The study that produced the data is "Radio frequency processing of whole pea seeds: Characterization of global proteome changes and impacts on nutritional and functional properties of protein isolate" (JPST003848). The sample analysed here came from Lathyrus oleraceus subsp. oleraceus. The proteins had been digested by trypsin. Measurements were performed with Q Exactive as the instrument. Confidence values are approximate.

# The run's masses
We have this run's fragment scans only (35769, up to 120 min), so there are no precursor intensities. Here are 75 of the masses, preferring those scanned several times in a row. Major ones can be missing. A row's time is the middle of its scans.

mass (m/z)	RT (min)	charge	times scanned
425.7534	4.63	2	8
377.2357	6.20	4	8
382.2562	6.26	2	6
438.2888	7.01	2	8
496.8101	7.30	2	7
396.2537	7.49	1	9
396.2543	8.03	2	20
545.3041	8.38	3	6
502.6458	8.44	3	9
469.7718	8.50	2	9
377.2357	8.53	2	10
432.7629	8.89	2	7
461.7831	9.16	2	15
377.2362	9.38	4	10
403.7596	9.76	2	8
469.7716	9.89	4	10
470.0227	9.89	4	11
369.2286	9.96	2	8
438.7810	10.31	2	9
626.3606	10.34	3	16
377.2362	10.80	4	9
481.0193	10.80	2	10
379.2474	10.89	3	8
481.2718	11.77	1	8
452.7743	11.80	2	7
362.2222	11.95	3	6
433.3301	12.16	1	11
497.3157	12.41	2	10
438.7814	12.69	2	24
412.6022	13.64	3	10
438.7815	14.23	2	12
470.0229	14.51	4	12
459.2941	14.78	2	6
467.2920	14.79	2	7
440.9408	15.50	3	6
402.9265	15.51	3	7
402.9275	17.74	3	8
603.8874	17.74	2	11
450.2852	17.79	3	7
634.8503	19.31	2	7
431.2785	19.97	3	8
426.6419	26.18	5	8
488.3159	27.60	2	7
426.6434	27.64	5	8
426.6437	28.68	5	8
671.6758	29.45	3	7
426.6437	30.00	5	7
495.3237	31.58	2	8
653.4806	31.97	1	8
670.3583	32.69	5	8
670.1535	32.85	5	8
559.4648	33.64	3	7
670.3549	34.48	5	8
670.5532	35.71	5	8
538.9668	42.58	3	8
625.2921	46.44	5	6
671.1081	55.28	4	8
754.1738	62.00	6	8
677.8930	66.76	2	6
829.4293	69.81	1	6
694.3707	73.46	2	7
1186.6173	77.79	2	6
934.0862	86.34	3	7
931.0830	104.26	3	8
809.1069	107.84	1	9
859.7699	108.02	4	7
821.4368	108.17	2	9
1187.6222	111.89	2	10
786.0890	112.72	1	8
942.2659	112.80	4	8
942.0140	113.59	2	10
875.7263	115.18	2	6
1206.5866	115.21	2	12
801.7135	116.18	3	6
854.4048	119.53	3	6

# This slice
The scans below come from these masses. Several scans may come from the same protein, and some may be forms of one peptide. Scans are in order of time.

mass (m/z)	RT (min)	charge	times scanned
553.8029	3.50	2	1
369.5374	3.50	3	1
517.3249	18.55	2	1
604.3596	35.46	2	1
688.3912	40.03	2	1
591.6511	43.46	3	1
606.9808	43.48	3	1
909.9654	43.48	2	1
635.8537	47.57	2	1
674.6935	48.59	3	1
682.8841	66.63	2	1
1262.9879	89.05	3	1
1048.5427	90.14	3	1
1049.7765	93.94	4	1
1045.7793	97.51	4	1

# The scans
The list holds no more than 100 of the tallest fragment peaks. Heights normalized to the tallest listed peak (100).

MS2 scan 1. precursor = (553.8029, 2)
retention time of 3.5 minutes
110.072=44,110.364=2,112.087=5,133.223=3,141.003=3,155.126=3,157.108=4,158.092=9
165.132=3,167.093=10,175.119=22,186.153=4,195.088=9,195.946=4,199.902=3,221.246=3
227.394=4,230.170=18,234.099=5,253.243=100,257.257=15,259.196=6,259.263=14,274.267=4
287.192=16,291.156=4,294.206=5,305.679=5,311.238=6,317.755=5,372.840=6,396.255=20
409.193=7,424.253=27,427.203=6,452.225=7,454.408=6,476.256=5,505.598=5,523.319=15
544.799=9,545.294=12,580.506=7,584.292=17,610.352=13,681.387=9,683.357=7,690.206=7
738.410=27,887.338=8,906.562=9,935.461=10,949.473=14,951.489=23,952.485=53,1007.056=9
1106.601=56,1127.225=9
Fragment matches:
immonium H 110.072
immonium R-NH3 112.087
y_1-H2O 157.108
y_1-NH3 158.092
y_1 175.119
tag ion 230.170
a_1 259.196
b_1 287.192
b_4^2 305.679
a_2 396.255
y_4-NH3 409.193
b_2 424.253
b_3 523.319
p-H2O^2 544.799
p-NH3^2 545.294
y_6 584.292
b_4 610.352
b_5 681.387
y_7 683.357
b_6 738.410
p 1106.601
First choice: [+229.1629]-GHVSAGHGR
Conf.: almost certain
Source protein: 60S ribosomal protein L27a-3 (KIW84_053421, A0A9D4WSY8)

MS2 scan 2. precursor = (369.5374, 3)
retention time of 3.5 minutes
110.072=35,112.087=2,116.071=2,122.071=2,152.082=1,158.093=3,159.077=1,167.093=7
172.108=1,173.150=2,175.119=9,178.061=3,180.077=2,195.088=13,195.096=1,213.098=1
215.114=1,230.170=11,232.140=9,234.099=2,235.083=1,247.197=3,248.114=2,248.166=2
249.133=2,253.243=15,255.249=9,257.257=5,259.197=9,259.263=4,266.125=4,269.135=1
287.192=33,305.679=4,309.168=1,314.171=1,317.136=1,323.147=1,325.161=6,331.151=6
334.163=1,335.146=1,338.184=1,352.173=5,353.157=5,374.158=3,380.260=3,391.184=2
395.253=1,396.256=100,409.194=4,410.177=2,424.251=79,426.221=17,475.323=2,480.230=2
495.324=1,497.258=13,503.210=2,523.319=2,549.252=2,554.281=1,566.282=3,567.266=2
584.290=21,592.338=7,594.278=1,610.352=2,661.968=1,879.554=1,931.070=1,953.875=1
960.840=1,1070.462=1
The same neutral mass as scan 1, in a different charge state and at about the same time. The peaks in common include that scan's b_1, b_2, b_3, b_4, b_4^2, y_1 and y_6.
Fragment matches:
immonium H 110.072
immonium R-NH3 112.087
y_1-NH3 158.093
int(SA) 159.077
int(GH-CO) 167.093
y_1 175.119
int(GH) 195.088
y_2-NH3 215.114
tag ion 230.170
y_2 232.140
y_5^2 249.133
a_1 259.197
int(AGH) 266.125
b_1 287.192
b_4^2 305.679
int(AGHG) 323.147
y_3-NH3 352.173
int(SAGH) 353.157
a_2 396.256
y_4-NH3 409.194
b_2 424.251
y_4 426.221
y_5-NH3 480.230
a_3 495.324
y_5 497.258
b_3 523.319
y_6-H2O 566.282
y_6-NH3 567.266
y_6 584.290
b_4-H2O 592.338
b_4 610.352
First choice: [+229.1629]-GHVSAGHGR
Conf.: almost certain
Source protein: 60S ribosomal protein L27a-3 (KIW84_053421, A0A9D4WSY8)

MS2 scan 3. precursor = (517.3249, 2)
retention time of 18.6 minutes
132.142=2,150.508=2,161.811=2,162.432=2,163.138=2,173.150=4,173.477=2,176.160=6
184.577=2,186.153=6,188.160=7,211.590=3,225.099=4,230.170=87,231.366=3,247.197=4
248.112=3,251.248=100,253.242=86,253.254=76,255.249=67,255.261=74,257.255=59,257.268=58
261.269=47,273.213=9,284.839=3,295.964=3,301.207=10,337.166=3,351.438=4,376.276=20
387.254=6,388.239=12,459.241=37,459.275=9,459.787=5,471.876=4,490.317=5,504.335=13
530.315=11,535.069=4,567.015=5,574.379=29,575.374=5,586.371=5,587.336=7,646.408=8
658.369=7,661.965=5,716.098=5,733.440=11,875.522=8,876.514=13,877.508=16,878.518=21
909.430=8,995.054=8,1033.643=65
Fragment matches:
tag ion 230.170
a_1 273.213
b_1 301.207
y_1 376.276
b_2 388.239
b_3 459.275
y_3 504.335
b_4 530.315
y_4 575.374
b_5 587.336
y_5 646.408
b_6 658.369
y_6 733.440
p 1033.643
First choice: [+229.1629]-ASAAGAK[+229.1629]
Conf.: highly likely
Source protein: 60S ribosomal protein L22B (KIW84_030554, A0A9D4XTF6)

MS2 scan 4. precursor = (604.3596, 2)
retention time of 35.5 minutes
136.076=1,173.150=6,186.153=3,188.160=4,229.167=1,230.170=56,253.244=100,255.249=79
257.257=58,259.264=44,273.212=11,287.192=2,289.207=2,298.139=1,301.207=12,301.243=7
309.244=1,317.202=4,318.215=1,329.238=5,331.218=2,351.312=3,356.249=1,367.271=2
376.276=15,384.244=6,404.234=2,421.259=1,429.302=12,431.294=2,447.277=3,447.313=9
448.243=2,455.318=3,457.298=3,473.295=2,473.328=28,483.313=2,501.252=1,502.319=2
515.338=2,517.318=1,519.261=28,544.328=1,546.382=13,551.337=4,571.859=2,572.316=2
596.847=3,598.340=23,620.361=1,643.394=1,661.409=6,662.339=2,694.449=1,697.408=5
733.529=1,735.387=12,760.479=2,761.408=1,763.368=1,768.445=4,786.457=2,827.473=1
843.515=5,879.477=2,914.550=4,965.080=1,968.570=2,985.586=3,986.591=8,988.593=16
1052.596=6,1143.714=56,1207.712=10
Fragment matches:
tag ion 230.170
a_1 273.212
b_1 301.207
y_1 376.276
b_2-CH4SO 384.244
y_2-H2O 429.302
y_2 447.313
b_2 448.243
b_3-CH4SO 483.313
y_3 546.382
b_4-CH4SO 598.340
y_4-H2O 643.394
y_4 661.409
b_4 662.339
b_5-CH4SO 697.408
y_5 760.479
b_5 761.408
b_6-CH4SO 768.445
y_6-CH4SO 843.515
p 1207.712
First choice: [+229.1629]-AM[+15.9949]VDVAK[+229.1629]
Conf.: highly likely
Source protein: argininosuccinate synthase (KIW84_042023, A0A9D4XBQ5)

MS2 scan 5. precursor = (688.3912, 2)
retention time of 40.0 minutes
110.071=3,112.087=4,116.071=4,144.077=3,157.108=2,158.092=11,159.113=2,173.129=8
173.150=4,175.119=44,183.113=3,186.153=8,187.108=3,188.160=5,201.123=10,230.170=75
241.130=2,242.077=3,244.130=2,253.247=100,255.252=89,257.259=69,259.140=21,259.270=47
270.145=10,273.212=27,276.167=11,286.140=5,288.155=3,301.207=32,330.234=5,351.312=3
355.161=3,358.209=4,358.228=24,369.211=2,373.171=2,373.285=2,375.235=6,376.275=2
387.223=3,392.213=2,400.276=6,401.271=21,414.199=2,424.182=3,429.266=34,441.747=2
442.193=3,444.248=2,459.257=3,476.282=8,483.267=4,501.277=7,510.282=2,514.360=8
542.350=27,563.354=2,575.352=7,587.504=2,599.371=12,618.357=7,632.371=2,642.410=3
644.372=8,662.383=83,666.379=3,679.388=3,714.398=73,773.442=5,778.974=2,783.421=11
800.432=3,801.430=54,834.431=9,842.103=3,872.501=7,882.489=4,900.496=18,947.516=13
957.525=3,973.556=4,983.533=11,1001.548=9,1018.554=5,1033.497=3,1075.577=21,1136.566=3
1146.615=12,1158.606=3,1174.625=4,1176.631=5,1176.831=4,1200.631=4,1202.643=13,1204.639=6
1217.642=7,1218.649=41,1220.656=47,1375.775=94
Fragment matches:
immonium R-NH3 112.087
y_1-H2O 157.108
y_1-NH3 158.092
int(SV-CO) 159.113
int(VT-CO) 173.129
y_1 175.119
int(VT-H2O) 183.113
int(SV) 187.108
int(VT) 201.123
tag ion 230.170
y_2-NH3 259.140
int(SVT-H2O) 270.145
a_1 273.212
y_2 276.167
int(LGD) 286.140
int(SVT) 288.155
b_1 301.207
a_2 330.234
y_3-NH3 358.209
b_2 358.228
int(LGDS) 373.171
y_3 375.235
int(SVTV) 387.223
a_3 401.271
b_3 429.266
y_4-NH3 459.257
y_4 476.282
b_4 542.350
y_5 575.352
b_5 599.371
y_6-H2O 644.372
y_6 662.383
p-H2O^2 679.388
b_6 714.398
b_7-H2O 783.421
b_7 801.430
y_8 834.431
a_8 872.501
b_8-H2O 882.489
b_8 900.496
y_9 947.516
a_9 973.556
b_9-H2O 983.533
b_9 1001.548
y_10 1018.554
y_11 1075.577
p 1375.775
First choice: [+229.1629]-AGALGDSVTVTR
Conf.: almost certain
Source protein: 60S ribosomal protein L22B (KIW84_030554, A0A9D4XTF6)

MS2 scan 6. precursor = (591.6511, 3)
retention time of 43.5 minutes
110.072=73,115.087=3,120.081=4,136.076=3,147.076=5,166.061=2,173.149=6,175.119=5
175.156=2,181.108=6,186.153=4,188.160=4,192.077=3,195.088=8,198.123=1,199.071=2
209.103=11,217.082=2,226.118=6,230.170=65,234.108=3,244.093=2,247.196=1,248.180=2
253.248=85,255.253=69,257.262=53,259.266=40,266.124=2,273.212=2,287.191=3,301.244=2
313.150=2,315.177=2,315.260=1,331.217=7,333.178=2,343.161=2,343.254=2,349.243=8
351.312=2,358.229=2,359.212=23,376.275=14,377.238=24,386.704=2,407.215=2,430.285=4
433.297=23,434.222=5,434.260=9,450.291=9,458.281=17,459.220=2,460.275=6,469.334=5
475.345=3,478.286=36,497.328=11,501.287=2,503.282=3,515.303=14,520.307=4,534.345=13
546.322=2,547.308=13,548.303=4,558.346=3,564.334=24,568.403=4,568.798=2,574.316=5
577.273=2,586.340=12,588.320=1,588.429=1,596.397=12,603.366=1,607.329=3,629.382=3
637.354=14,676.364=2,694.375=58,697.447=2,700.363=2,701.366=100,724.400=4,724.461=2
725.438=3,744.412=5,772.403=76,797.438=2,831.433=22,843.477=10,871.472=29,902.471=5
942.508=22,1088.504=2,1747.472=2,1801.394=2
Fragment matches:
immonium H 110.072
int(AH-CO) 181.108
int(HG) 195.088
int(AH) 209.103
tag ion 230.170
int(GAD) 244.093
int(AHG) 266.124
a_1 331.217
int(VGAD) 343.161
b_1 359.212
y_1 376.275
y_6-H2O^2 407.215
a_2 430.285
y_2 433.297
b_2 458.281
b_3 515.303
y_3 534.345
a_4 558.346
b_10^2 568.798
b_4 586.340
y_4 637.354
y_5-H2O 676.364
y_5 694.375
b_5 701.366
a_6 744.412
b_6 772.403
y_6 831.433
a_7 843.477
b_7 871.472
y_7 902.471
b_8 942.508
First choice: [+229.1629]-EVGADAVAHGCTGK[+229.1629]
Conf.: highly likely
Source protein: argininosuccinate synthase (KIW84_042023, A0A9D4XBQ5)

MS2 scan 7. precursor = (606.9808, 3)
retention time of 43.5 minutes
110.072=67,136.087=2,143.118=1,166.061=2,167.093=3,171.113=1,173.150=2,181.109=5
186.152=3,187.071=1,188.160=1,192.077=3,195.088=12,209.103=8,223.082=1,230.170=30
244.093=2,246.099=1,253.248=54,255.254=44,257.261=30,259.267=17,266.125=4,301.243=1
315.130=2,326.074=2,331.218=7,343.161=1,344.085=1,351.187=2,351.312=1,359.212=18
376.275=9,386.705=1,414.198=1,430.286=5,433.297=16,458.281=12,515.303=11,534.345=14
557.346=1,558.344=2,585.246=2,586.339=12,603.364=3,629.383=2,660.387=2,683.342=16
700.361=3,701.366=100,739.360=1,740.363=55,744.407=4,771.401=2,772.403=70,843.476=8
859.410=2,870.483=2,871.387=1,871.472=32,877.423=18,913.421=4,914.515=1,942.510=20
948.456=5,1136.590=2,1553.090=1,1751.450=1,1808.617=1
Relative to scan 6, the neutral mass is about 45.99 Da heavier. Shared peaks include scan 6's b_4, b_5, b_6, b_7, b_8, y_1, y_2 and y_3. Shifted by that mass: that scan's y_4 to 683.342, y_5 to 740.363, y_6 to 877.423, y_7 to 948.456.
Fragment matches:
immonium H 110.072
int(AV-CO) 143.118
int(HG-CO) 167.093
int(AV) 171.113
int(AH-CO) 181.109
int(AD) 187.071
int(HG) 195.088
int(AH) 209.103
tag ion 230.170
int(GAD) 244.093
int(AHG) 266.125
int(GADA) 315.130
a_1 331.218
int(VGAD) 343.161
int(HGC[+45.9877]) 344.085
b_1 359.212
y_1 376.275
a_2 430.286
y_2 433.297
b_2 458.281
b_3 515.303
y_3 534.345
a_4 558.344
b_4 586.339
y_4 683.342
b_5 701.366
y_5 740.363
a_6 744.407
b_6 772.403
a_7 843.476
y_6-H2O 859.410
b_7 871.472
y_6 877.423
a_8 914.515
b_8 942.510
y_7 948.456
b_10 1136.590
First choice: [+229.1629]-EVGADAVAHGC[+45.9877]TGK[+229.1629]
Conf.: highly likely
Source protein: argininosuccinate synthase (KIW84_042023, A0A9D4XBQ5)

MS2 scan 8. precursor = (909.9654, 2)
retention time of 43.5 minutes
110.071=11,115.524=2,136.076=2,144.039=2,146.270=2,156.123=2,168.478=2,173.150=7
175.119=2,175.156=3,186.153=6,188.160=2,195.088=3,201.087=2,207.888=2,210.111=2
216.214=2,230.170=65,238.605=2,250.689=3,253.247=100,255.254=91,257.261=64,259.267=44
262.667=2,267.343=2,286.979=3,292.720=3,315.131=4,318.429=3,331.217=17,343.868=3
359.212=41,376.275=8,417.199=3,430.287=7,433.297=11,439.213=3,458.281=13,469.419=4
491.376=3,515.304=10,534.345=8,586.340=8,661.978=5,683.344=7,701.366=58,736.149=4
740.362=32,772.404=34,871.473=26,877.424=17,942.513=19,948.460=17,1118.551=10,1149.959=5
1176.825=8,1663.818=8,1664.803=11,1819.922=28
Same neutral mass as scan 7, at another charge and at about the same time. Shared peaks include scan 7's b_8, y_1, y_2, y_3, y_4, y_5, y_6 and y_7.
Fragment matches:
immonium H 110.071
int(HG) 195.088
tag ion 230.170
int(GADA) 315.131
a_1 331.217
b_1 359.212
y_1 376.275
a_2 430.287
y_2 433.297
b_2 458.281
b_3 515.304
y_3 534.345
b_4 586.340
y_4 683.344
b_5 701.366
y_5 740.362
b_6 772.404
b_7 871.473
y_6 877.424
b_8 942.513
y_7 948.460
First choice: [+229.1629]-EVGADAVAHGC[+45.9877]TGK[+229.1629]
Conf.: highly likely
Source protein: argininosuccinate synthase (KIW84_042023, A0A9D4XBQ5)

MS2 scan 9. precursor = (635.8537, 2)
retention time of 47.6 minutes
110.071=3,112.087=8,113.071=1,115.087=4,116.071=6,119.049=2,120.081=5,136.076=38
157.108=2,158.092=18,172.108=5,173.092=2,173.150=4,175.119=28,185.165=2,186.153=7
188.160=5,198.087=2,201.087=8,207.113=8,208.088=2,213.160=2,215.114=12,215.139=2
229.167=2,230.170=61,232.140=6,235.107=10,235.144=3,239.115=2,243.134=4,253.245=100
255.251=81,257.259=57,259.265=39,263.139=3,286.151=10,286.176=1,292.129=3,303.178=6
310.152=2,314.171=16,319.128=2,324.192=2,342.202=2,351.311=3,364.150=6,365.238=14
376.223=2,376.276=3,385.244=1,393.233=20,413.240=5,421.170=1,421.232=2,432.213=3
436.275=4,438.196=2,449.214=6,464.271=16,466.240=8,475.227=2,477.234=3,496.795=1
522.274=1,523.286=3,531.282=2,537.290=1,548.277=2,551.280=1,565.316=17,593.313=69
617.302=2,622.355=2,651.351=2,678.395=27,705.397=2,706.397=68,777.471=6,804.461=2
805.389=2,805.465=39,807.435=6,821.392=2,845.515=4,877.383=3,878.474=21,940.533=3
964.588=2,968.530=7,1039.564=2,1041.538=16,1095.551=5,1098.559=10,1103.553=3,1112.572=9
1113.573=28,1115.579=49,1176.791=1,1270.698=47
Fragment matches:
immonium R-NH3 112.087
immonium Y 136.076
y_1-H2O 157.108
y_1-NH3 158.092
y_1 175.119
y_2-NH3 215.114
tag ion 230.170
y_2 232.140
y_3-NH3 286.151
int(YAG) 292.129
y_3 303.178
int(AEL) 314.171
int(ELV-H2O) 324.192
int(ELV) 342.202
a_1 365.238
int(LVY) 376.223
b_1 393.233
int(AELV) 413.240
a_2 436.275
y_4-NH3 449.214
b_2 464.271
y_4 466.240
y_5-NH3 548.277
b_3 593.313
y_6 678.395
b_4 706.397
a_5 777.471
b_5 805.465
y_7 807.435
y_8 878.474
a_6 940.533
b_6 968.530
b_7 1039.564
p 1270.698
First choice: [+229.1629]-YAELVYAGR
Conf.: almost certain
Source protein: argininosuccinate synthase (KIW84_042023, A0A9D4XBQ5)

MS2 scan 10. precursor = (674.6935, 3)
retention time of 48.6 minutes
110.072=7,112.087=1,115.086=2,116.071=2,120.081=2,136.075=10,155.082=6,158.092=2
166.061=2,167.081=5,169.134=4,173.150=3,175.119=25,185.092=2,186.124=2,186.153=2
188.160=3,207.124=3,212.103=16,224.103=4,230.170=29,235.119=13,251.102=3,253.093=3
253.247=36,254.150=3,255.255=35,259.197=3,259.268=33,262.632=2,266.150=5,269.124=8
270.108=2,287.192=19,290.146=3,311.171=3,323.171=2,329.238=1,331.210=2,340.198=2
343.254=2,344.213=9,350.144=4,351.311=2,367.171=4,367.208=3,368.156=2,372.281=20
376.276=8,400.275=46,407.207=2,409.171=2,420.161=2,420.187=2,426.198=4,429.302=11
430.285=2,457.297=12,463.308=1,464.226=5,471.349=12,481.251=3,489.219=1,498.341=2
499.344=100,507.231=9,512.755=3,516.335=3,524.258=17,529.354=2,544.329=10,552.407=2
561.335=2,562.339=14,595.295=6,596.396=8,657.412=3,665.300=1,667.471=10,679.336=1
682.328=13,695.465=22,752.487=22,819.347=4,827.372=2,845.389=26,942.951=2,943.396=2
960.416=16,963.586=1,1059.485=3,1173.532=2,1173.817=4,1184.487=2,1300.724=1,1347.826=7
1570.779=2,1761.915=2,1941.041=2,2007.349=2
Fragment matches:
immonium H 110.072
immonium R-NH3 112.087
immonium Y 136.075
int(GP) 155.082
y_1-NH3 158.092
y_1 175.119
int(PH-CO) 207.124
int(PN) 212.103
tag ion 230.170
int(PH) 235.119
int(YS) 251.102
int(HD) 253.093
int(PVG) 254.150
a_1 259.197
y_4^2 262.632
int(GPN) 269.124
b_1 287.192
y_2 290.146
int(PNV) 311.171
int(PHD) 350.144
a_2 372.281
b_2 400.275
int(PNVD) 426.198
a_3 471.349
b_3 499.344
y_4-NH3 507.231
y_4 524.258
y_5 595.295
b_4 596.396
y_6-NH3 665.300
a_5 667.471
y_6 682.328
b_5 695.465
b_6 752.487
y_7-H2O 827.372
y_7 845.389
y_8-NH3 943.396
y_8 960.416
b_8 963.586
y_9 1059.485
y_10 1173.532
First choice: [+229.1629]-GIVPVGPNVDYSAPHDR
Conf.: almost certain
Source protein: GST C-terminal domain-containing protein (KIW84_073358, A0A9D4ZX85)

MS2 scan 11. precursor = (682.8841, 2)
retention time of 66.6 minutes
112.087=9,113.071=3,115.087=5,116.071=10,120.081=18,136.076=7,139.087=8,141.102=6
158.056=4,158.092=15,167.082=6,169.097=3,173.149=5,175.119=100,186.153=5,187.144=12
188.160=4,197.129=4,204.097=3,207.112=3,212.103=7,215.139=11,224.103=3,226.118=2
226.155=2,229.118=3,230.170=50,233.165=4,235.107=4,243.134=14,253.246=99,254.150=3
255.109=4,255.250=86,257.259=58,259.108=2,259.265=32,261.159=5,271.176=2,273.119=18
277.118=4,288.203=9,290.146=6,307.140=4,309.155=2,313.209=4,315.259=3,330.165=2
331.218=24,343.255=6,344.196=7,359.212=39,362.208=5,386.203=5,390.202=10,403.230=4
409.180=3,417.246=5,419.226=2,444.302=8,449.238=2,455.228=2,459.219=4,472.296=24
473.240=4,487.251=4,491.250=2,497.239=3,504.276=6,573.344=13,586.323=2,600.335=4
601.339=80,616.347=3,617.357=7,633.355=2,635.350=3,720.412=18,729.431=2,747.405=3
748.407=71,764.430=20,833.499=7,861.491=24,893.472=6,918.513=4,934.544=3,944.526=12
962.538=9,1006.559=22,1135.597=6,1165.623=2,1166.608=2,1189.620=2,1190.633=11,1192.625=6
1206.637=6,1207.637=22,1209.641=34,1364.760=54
Fragment matches:
immonium R-NH3 112.087
immonium F 120.081
y_1-NH3 158.092
y_1 175.119
int(LT-CO) 187.144
int(LT-H2O) 197.129
int(LT) 215.139
int(LD) 229.118
tag ion 230.170
int(FL-CO) 233.165
int(LE) 243.134
int(EF-H2O) 259.108
int(FL) 261.159
y_2-NH3 273.119
int(EF) 277.118
y_2 290.146
int(TLD) 330.165
a_1 331.218
int(FLT-H2O) 344.196
b_1 359.212
int(FLT) 362.208
y_3-NH3 386.203
int(LEF) 390.202
y_3 403.230
a_2 444.302
b_2 472.296
y_4-NH3 487.251
int(EFLT) 491.250
y_4 504.276
a_3 573.344
y_5-NH3 600.335
b_3 601.339
y_5 617.357
a_4 720.412
y_6-NH3 747.405
b_4 748.407
y_6 764.430
a_5 833.499
b_5 861.491
y_7 893.472
a_6 934.544
b_6-H2O 944.526
b_6 962.538
y_8 1006.559
p 1364.760
First choice: [+229.1629]-ELEFLTLDR
Conf.: almost certain
Source protein: argininosuccinate synthase (KIW84_042023, A0A9D4XBQ5)

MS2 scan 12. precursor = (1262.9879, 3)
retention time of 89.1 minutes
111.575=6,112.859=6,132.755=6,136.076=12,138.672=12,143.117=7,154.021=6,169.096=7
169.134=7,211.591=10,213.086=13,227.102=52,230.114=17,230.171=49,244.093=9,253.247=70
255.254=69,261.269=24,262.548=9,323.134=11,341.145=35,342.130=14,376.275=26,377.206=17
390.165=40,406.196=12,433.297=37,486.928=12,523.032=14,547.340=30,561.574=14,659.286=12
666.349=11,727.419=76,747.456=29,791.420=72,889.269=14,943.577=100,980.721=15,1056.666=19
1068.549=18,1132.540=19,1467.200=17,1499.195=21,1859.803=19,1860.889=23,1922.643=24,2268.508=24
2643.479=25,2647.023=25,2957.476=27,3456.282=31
Fragment matches:
immonium Y 136.076
tag ion 230.171
int(PDQ) 341.145
int(DPE) 342.130
y_1 376.275
b_1 377.206
int(PEY) 390.165
int(EYL) 406.196
y_2 433.297
y_3 547.340
b_5-CH4SO 727.419
y_5 747.456
b_5 791.420
y_7 943.577
y_8 1056.666
b_8-CH4SO 1068.549
b_8 1132.540
First choice: [+229.1629]-M[+15.9949]ISVDPEDAPDQPEYLEIGIESGLPVSLNGK[+229.1629]
Conf.: highly likely
Source protein: argininosuccinate synthase (KIW84_042023, A0A9D4XBQ5)

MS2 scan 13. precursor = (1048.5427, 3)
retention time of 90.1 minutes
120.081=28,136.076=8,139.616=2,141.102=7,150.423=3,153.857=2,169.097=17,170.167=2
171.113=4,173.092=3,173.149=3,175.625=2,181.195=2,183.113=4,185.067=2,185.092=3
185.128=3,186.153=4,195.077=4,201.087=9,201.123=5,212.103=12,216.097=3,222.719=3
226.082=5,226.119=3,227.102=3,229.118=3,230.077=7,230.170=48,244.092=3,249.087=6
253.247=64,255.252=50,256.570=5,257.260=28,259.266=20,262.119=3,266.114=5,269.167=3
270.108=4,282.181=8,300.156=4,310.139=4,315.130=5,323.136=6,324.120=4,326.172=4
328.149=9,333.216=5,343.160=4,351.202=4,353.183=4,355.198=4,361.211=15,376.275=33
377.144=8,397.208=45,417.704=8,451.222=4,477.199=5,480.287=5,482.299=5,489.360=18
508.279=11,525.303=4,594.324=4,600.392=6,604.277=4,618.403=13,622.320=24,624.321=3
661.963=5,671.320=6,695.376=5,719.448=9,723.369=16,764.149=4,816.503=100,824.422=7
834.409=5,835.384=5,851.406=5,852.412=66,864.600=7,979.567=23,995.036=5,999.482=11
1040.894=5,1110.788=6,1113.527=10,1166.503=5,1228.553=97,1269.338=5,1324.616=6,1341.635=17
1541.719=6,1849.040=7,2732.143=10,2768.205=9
Fragment matches:
immonium F 120.081
immonium Y 136.076
int(PA-CO) 141.102
int(PA) 169.097
int(AE-CO) 173.092
int(IA) 185.128
int(AE) 201.087
int(DI-CO) 201.123
int(NP) 212.103
int(NT) 216.097
int(EN-H2O) 226.082
int(DI) 229.118
int(ND) 230.077
tag ion 230.170
int(EN) 244.092
int(FN) 262.119
int(PAL) 282.181
int(DIA) 300.156
int(PTE-H2O) 310.139
int(AEN) 315.130
int(PTE) 328.149
a_1 333.216
int(NDI) 343.160
b_1 361.211
y_1 376.275
int(FND) 377.144
int(PALD) 397.208
a_2 480.287
y_2 489.360
b_2 508.279
a_3 594.324
y_3-H2O 600.392
y_3 618.403
b_3 622.320
a_4 695.376
y_4 719.448
b_4 723.369
y_5 816.503
a_5 824.422
b_5-H2O 834.409
b_5-NH3 835.384
b_5 852.412
y_6 979.567
b_6 999.482
b_7 1113.527
b_8 1228.553
b_9-NH3 1324.616
b_9 1341.635
b_11 1541.719
First choice: [+229.1629]-MFNTEFNDIAENPALDLYPTELK[+229.1629]
Conf.: almost certain
Source protein: GST C-terminal domain-containing protein (KIW84_073358, A0A9D4ZX85)

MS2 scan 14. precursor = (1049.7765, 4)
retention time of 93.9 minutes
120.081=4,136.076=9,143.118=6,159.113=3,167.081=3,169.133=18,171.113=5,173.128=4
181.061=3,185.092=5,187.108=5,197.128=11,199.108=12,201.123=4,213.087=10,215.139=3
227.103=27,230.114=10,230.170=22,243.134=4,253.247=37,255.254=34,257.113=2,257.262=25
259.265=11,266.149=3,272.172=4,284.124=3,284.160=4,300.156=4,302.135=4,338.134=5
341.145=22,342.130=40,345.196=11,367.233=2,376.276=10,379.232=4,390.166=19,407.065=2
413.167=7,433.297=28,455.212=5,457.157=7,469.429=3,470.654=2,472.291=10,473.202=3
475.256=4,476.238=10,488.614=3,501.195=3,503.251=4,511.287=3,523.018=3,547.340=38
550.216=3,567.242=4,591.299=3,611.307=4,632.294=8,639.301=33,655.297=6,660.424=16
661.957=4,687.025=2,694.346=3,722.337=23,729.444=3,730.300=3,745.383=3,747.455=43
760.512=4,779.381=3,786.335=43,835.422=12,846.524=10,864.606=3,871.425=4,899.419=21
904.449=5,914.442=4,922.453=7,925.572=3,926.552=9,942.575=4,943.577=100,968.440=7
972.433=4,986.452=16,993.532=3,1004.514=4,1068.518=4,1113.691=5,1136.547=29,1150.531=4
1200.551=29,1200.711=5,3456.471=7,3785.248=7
Against scan 12, this peptide measures about 409.14 Da heavier. The peaks in common include scan 12's y_1, y_2, y_3, y_5 and y_7. Shifted by that mass: that scan's b_1 to 786.335 (b_4 here), b_5 to 1200.551 (b_8 here).
Fragment matches:
immonium Y 136.076
int(IG-CO) 143.118
int(SV-CO) 159.113
int(PV-CO) 169.133
int(IG) 171.113
int(IS-CO) 173.128
int(DP-CO) 185.092
int(SV) 187.108
int(PV) 197.128
int(PE-CO) 199.108
int(IS) 201.123
int(DP) 213.087
int(LE-CO) 215.139
int(PE) 227.103
tag ion 230.170
int(LE) 243.134
int(PVS-H2O) 266.149
int(DAP) 284.124
int(PVS) 284.160
int(EIG) 300.156
int(SVD) 302.135
int(PDQ) 341.145
int(DPE) 342.130
b_1 345.196
int(GLPV) 367.233
y_1 376.276
int(PEY) 390.166
int(PEDA) 413.167
y_2 433.297
int(DPED) 457.157
y_7^2 472.291
b_2 476.238
int(PEYL) 503.251
int(PVSLN) 511.287
y_3 547.340
int(PDQPE) 567.242
a_3 611.307
int(PEYLE) 632.294
b_3 639.301
y_4 660.424
b_4-CH4SO 722.337
y_5-H2O 729.444
int(PDQPEY) 730.300
y_5 747.455
b_4 786.335
b_5-CH4SO 835.422
y_6 846.524
a_5 871.425
b_5 899.419
b_6-CH4SO 922.453
y_7-H2O 925.572
y_7-NH3 926.552
y_7 943.577
b_6-H2O 968.440
b_6 986.452
y_9 1113.691
b_8-CH4SO 1136.547
b_8 1200.551
y_10 1200.711
First choice: [+229.1629]-DMYM[+15.9949]ISVDPEDAPDQPEYLEIGIESGLPVSLNGK[+229.1629]
Conf.: highly likely
Source protein: argininosuccinate synthase (KIW84_042023, A0A9D4XBQ5)

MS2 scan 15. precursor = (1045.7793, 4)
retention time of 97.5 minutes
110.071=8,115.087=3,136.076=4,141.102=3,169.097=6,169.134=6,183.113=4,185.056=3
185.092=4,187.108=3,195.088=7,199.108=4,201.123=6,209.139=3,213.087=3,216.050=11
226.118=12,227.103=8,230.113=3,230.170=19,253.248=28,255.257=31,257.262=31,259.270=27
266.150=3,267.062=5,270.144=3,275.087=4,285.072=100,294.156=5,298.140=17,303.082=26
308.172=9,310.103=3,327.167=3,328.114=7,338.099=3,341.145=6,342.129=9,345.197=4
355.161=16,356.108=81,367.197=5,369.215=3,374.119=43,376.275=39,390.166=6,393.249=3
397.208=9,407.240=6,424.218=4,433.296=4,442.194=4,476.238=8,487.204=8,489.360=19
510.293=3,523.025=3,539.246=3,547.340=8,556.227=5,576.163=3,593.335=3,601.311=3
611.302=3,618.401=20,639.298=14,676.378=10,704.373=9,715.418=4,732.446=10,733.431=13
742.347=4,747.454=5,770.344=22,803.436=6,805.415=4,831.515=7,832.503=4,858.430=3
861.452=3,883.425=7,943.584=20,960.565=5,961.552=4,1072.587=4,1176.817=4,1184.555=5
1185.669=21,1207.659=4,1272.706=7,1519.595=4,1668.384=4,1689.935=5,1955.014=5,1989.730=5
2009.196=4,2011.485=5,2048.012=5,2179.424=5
Compared with scan 14, this peptide measures about 15.99 Da lighter. Shared peaks include scan 14's b_1, b_2, b_3, y_1, y_2, y_3, y_5 and y_7. Moved by the same mass: that scan's b_4 to 770.344, b_5 to 883.425, b_8 to 1184.555.
Fragment matches:
immonium Y 136.076
tag ion 230.170
b_1 345.197
y_1 376.275
y_2 433.296
b_2 476.238
y_3 547.340
a_3 611.302
b_3 639.298
a_4 742.347
y_5 747.454
b_4 770.344
b_5 883.425
y_7 943.584
b_8 1184.555
First choice: [+229.1629]-DMYMISVDPEDAPDQPEYLEIGIESGLPVSLNGK[+229.1629]
Conf.: highly likely
Source protein: argininosuccinate synthase (KIW84_042023, A0A9D4XBQ5)

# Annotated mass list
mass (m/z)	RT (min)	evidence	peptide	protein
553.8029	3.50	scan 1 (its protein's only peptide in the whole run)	[+229.1629]-GHVSAGHGR	60S ribosomal protein L27a-3 (A0A9D4WSY8) (rests on one peptide)
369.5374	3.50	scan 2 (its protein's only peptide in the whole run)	[+229.1629]-GHVSAGHGR	60S ribosomal protein L27a-3 (A0A9D4WSY8) (rests on one peptide)
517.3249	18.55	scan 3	[+229.1629]-ASAAGAK[+229.1629]	60S ribosomal protein L22B (A0A9D4XTF6)
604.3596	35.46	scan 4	[+229.1629]-AM[+15.9949]VDVAK[+229.1629]	argininosuccinate synthase (A0A9D4XBQ5)
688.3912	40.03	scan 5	[+229.1629]-AGALGDSVTVTR	60S ribosomal protein L22B (A0A9D4XTF6)
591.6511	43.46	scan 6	[+229.1629]-EVGADAVAHGCTGK[+229.1629]	argininosuccinate synthase (A0A9D4XBQ5)
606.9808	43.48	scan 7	[+229.1629]-EVGADAVAHGC[+45.9877]TGK[+229.1629]	argininosuccinate synthase (A0A9D4XBQ5)
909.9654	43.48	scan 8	[+229.1629]-EVGADAVAHGC[+45.9877]TGK[+229.1629]	argininosuccinate synthase (A0A9D4XBQ5)
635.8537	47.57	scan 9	[+229.1629]-YAELVYAGR	argininosuccinate synthase (A0A9D4XBQ5)
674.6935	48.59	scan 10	[+229.1629]-GIVPVGPNVDYSAPHDR	GST C-terminal domain-containing protein (A0A9D4ZX85)
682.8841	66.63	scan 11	[+229.1629]-ELEFLTLDR	argininosuccinate synthase (A0A9D4XBQ5)
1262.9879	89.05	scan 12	[+229.1629]-M[+15.9949]ISVDPEDAPDQPEYLEIGIESGLPVSLNGK[+229.1629]	argininosuccinate synthase (A0A9D4XBQ5)
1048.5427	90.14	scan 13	[+229.1629]-MFNTEFNDIAENPALDLYPTELK[+229.1629]	GST C-terminal domain-containing protein (A0A9D4ZX85)
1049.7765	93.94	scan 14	[+229.1629]-DMYM[+15.9949]ISVDPEDAPDQPEYLEIGIESGLPVSLNGK[+229.1629]	argininosuccinate synthase (A0A9D4XBQ5)
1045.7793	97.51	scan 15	[+229.1629]-DMYMISVDPEDAPDQPEYLEIGIESGLPVSLNGK[+229.1629]	argininosuccinate synthase (A0A9D4XBQ5)

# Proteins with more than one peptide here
- Scans 3 and 5: 2 peptides of 60S ribosomal protein L22B (KIW84_030554, A0A9D4XTF6). These scans cover residues 4-10 and 50-61 of its 124 residues.
- Scans 4, 6, 7, 8, 9, 11, 12, 14 and 15: 6 peptides of argininosuccinate synthase (KIW84_042023, A0A9D4XBQ5). These scans cover residues 179-199, 279-312, 365-373 and 386-394 of its 478 residues.
- Scans 10 and 13: 2 peptides of GST C-terminal domain-containing protein (KIW84_073358, A0A9D4ZX85). These scans cover residues 182-204 and 335-351 of its 356 residues.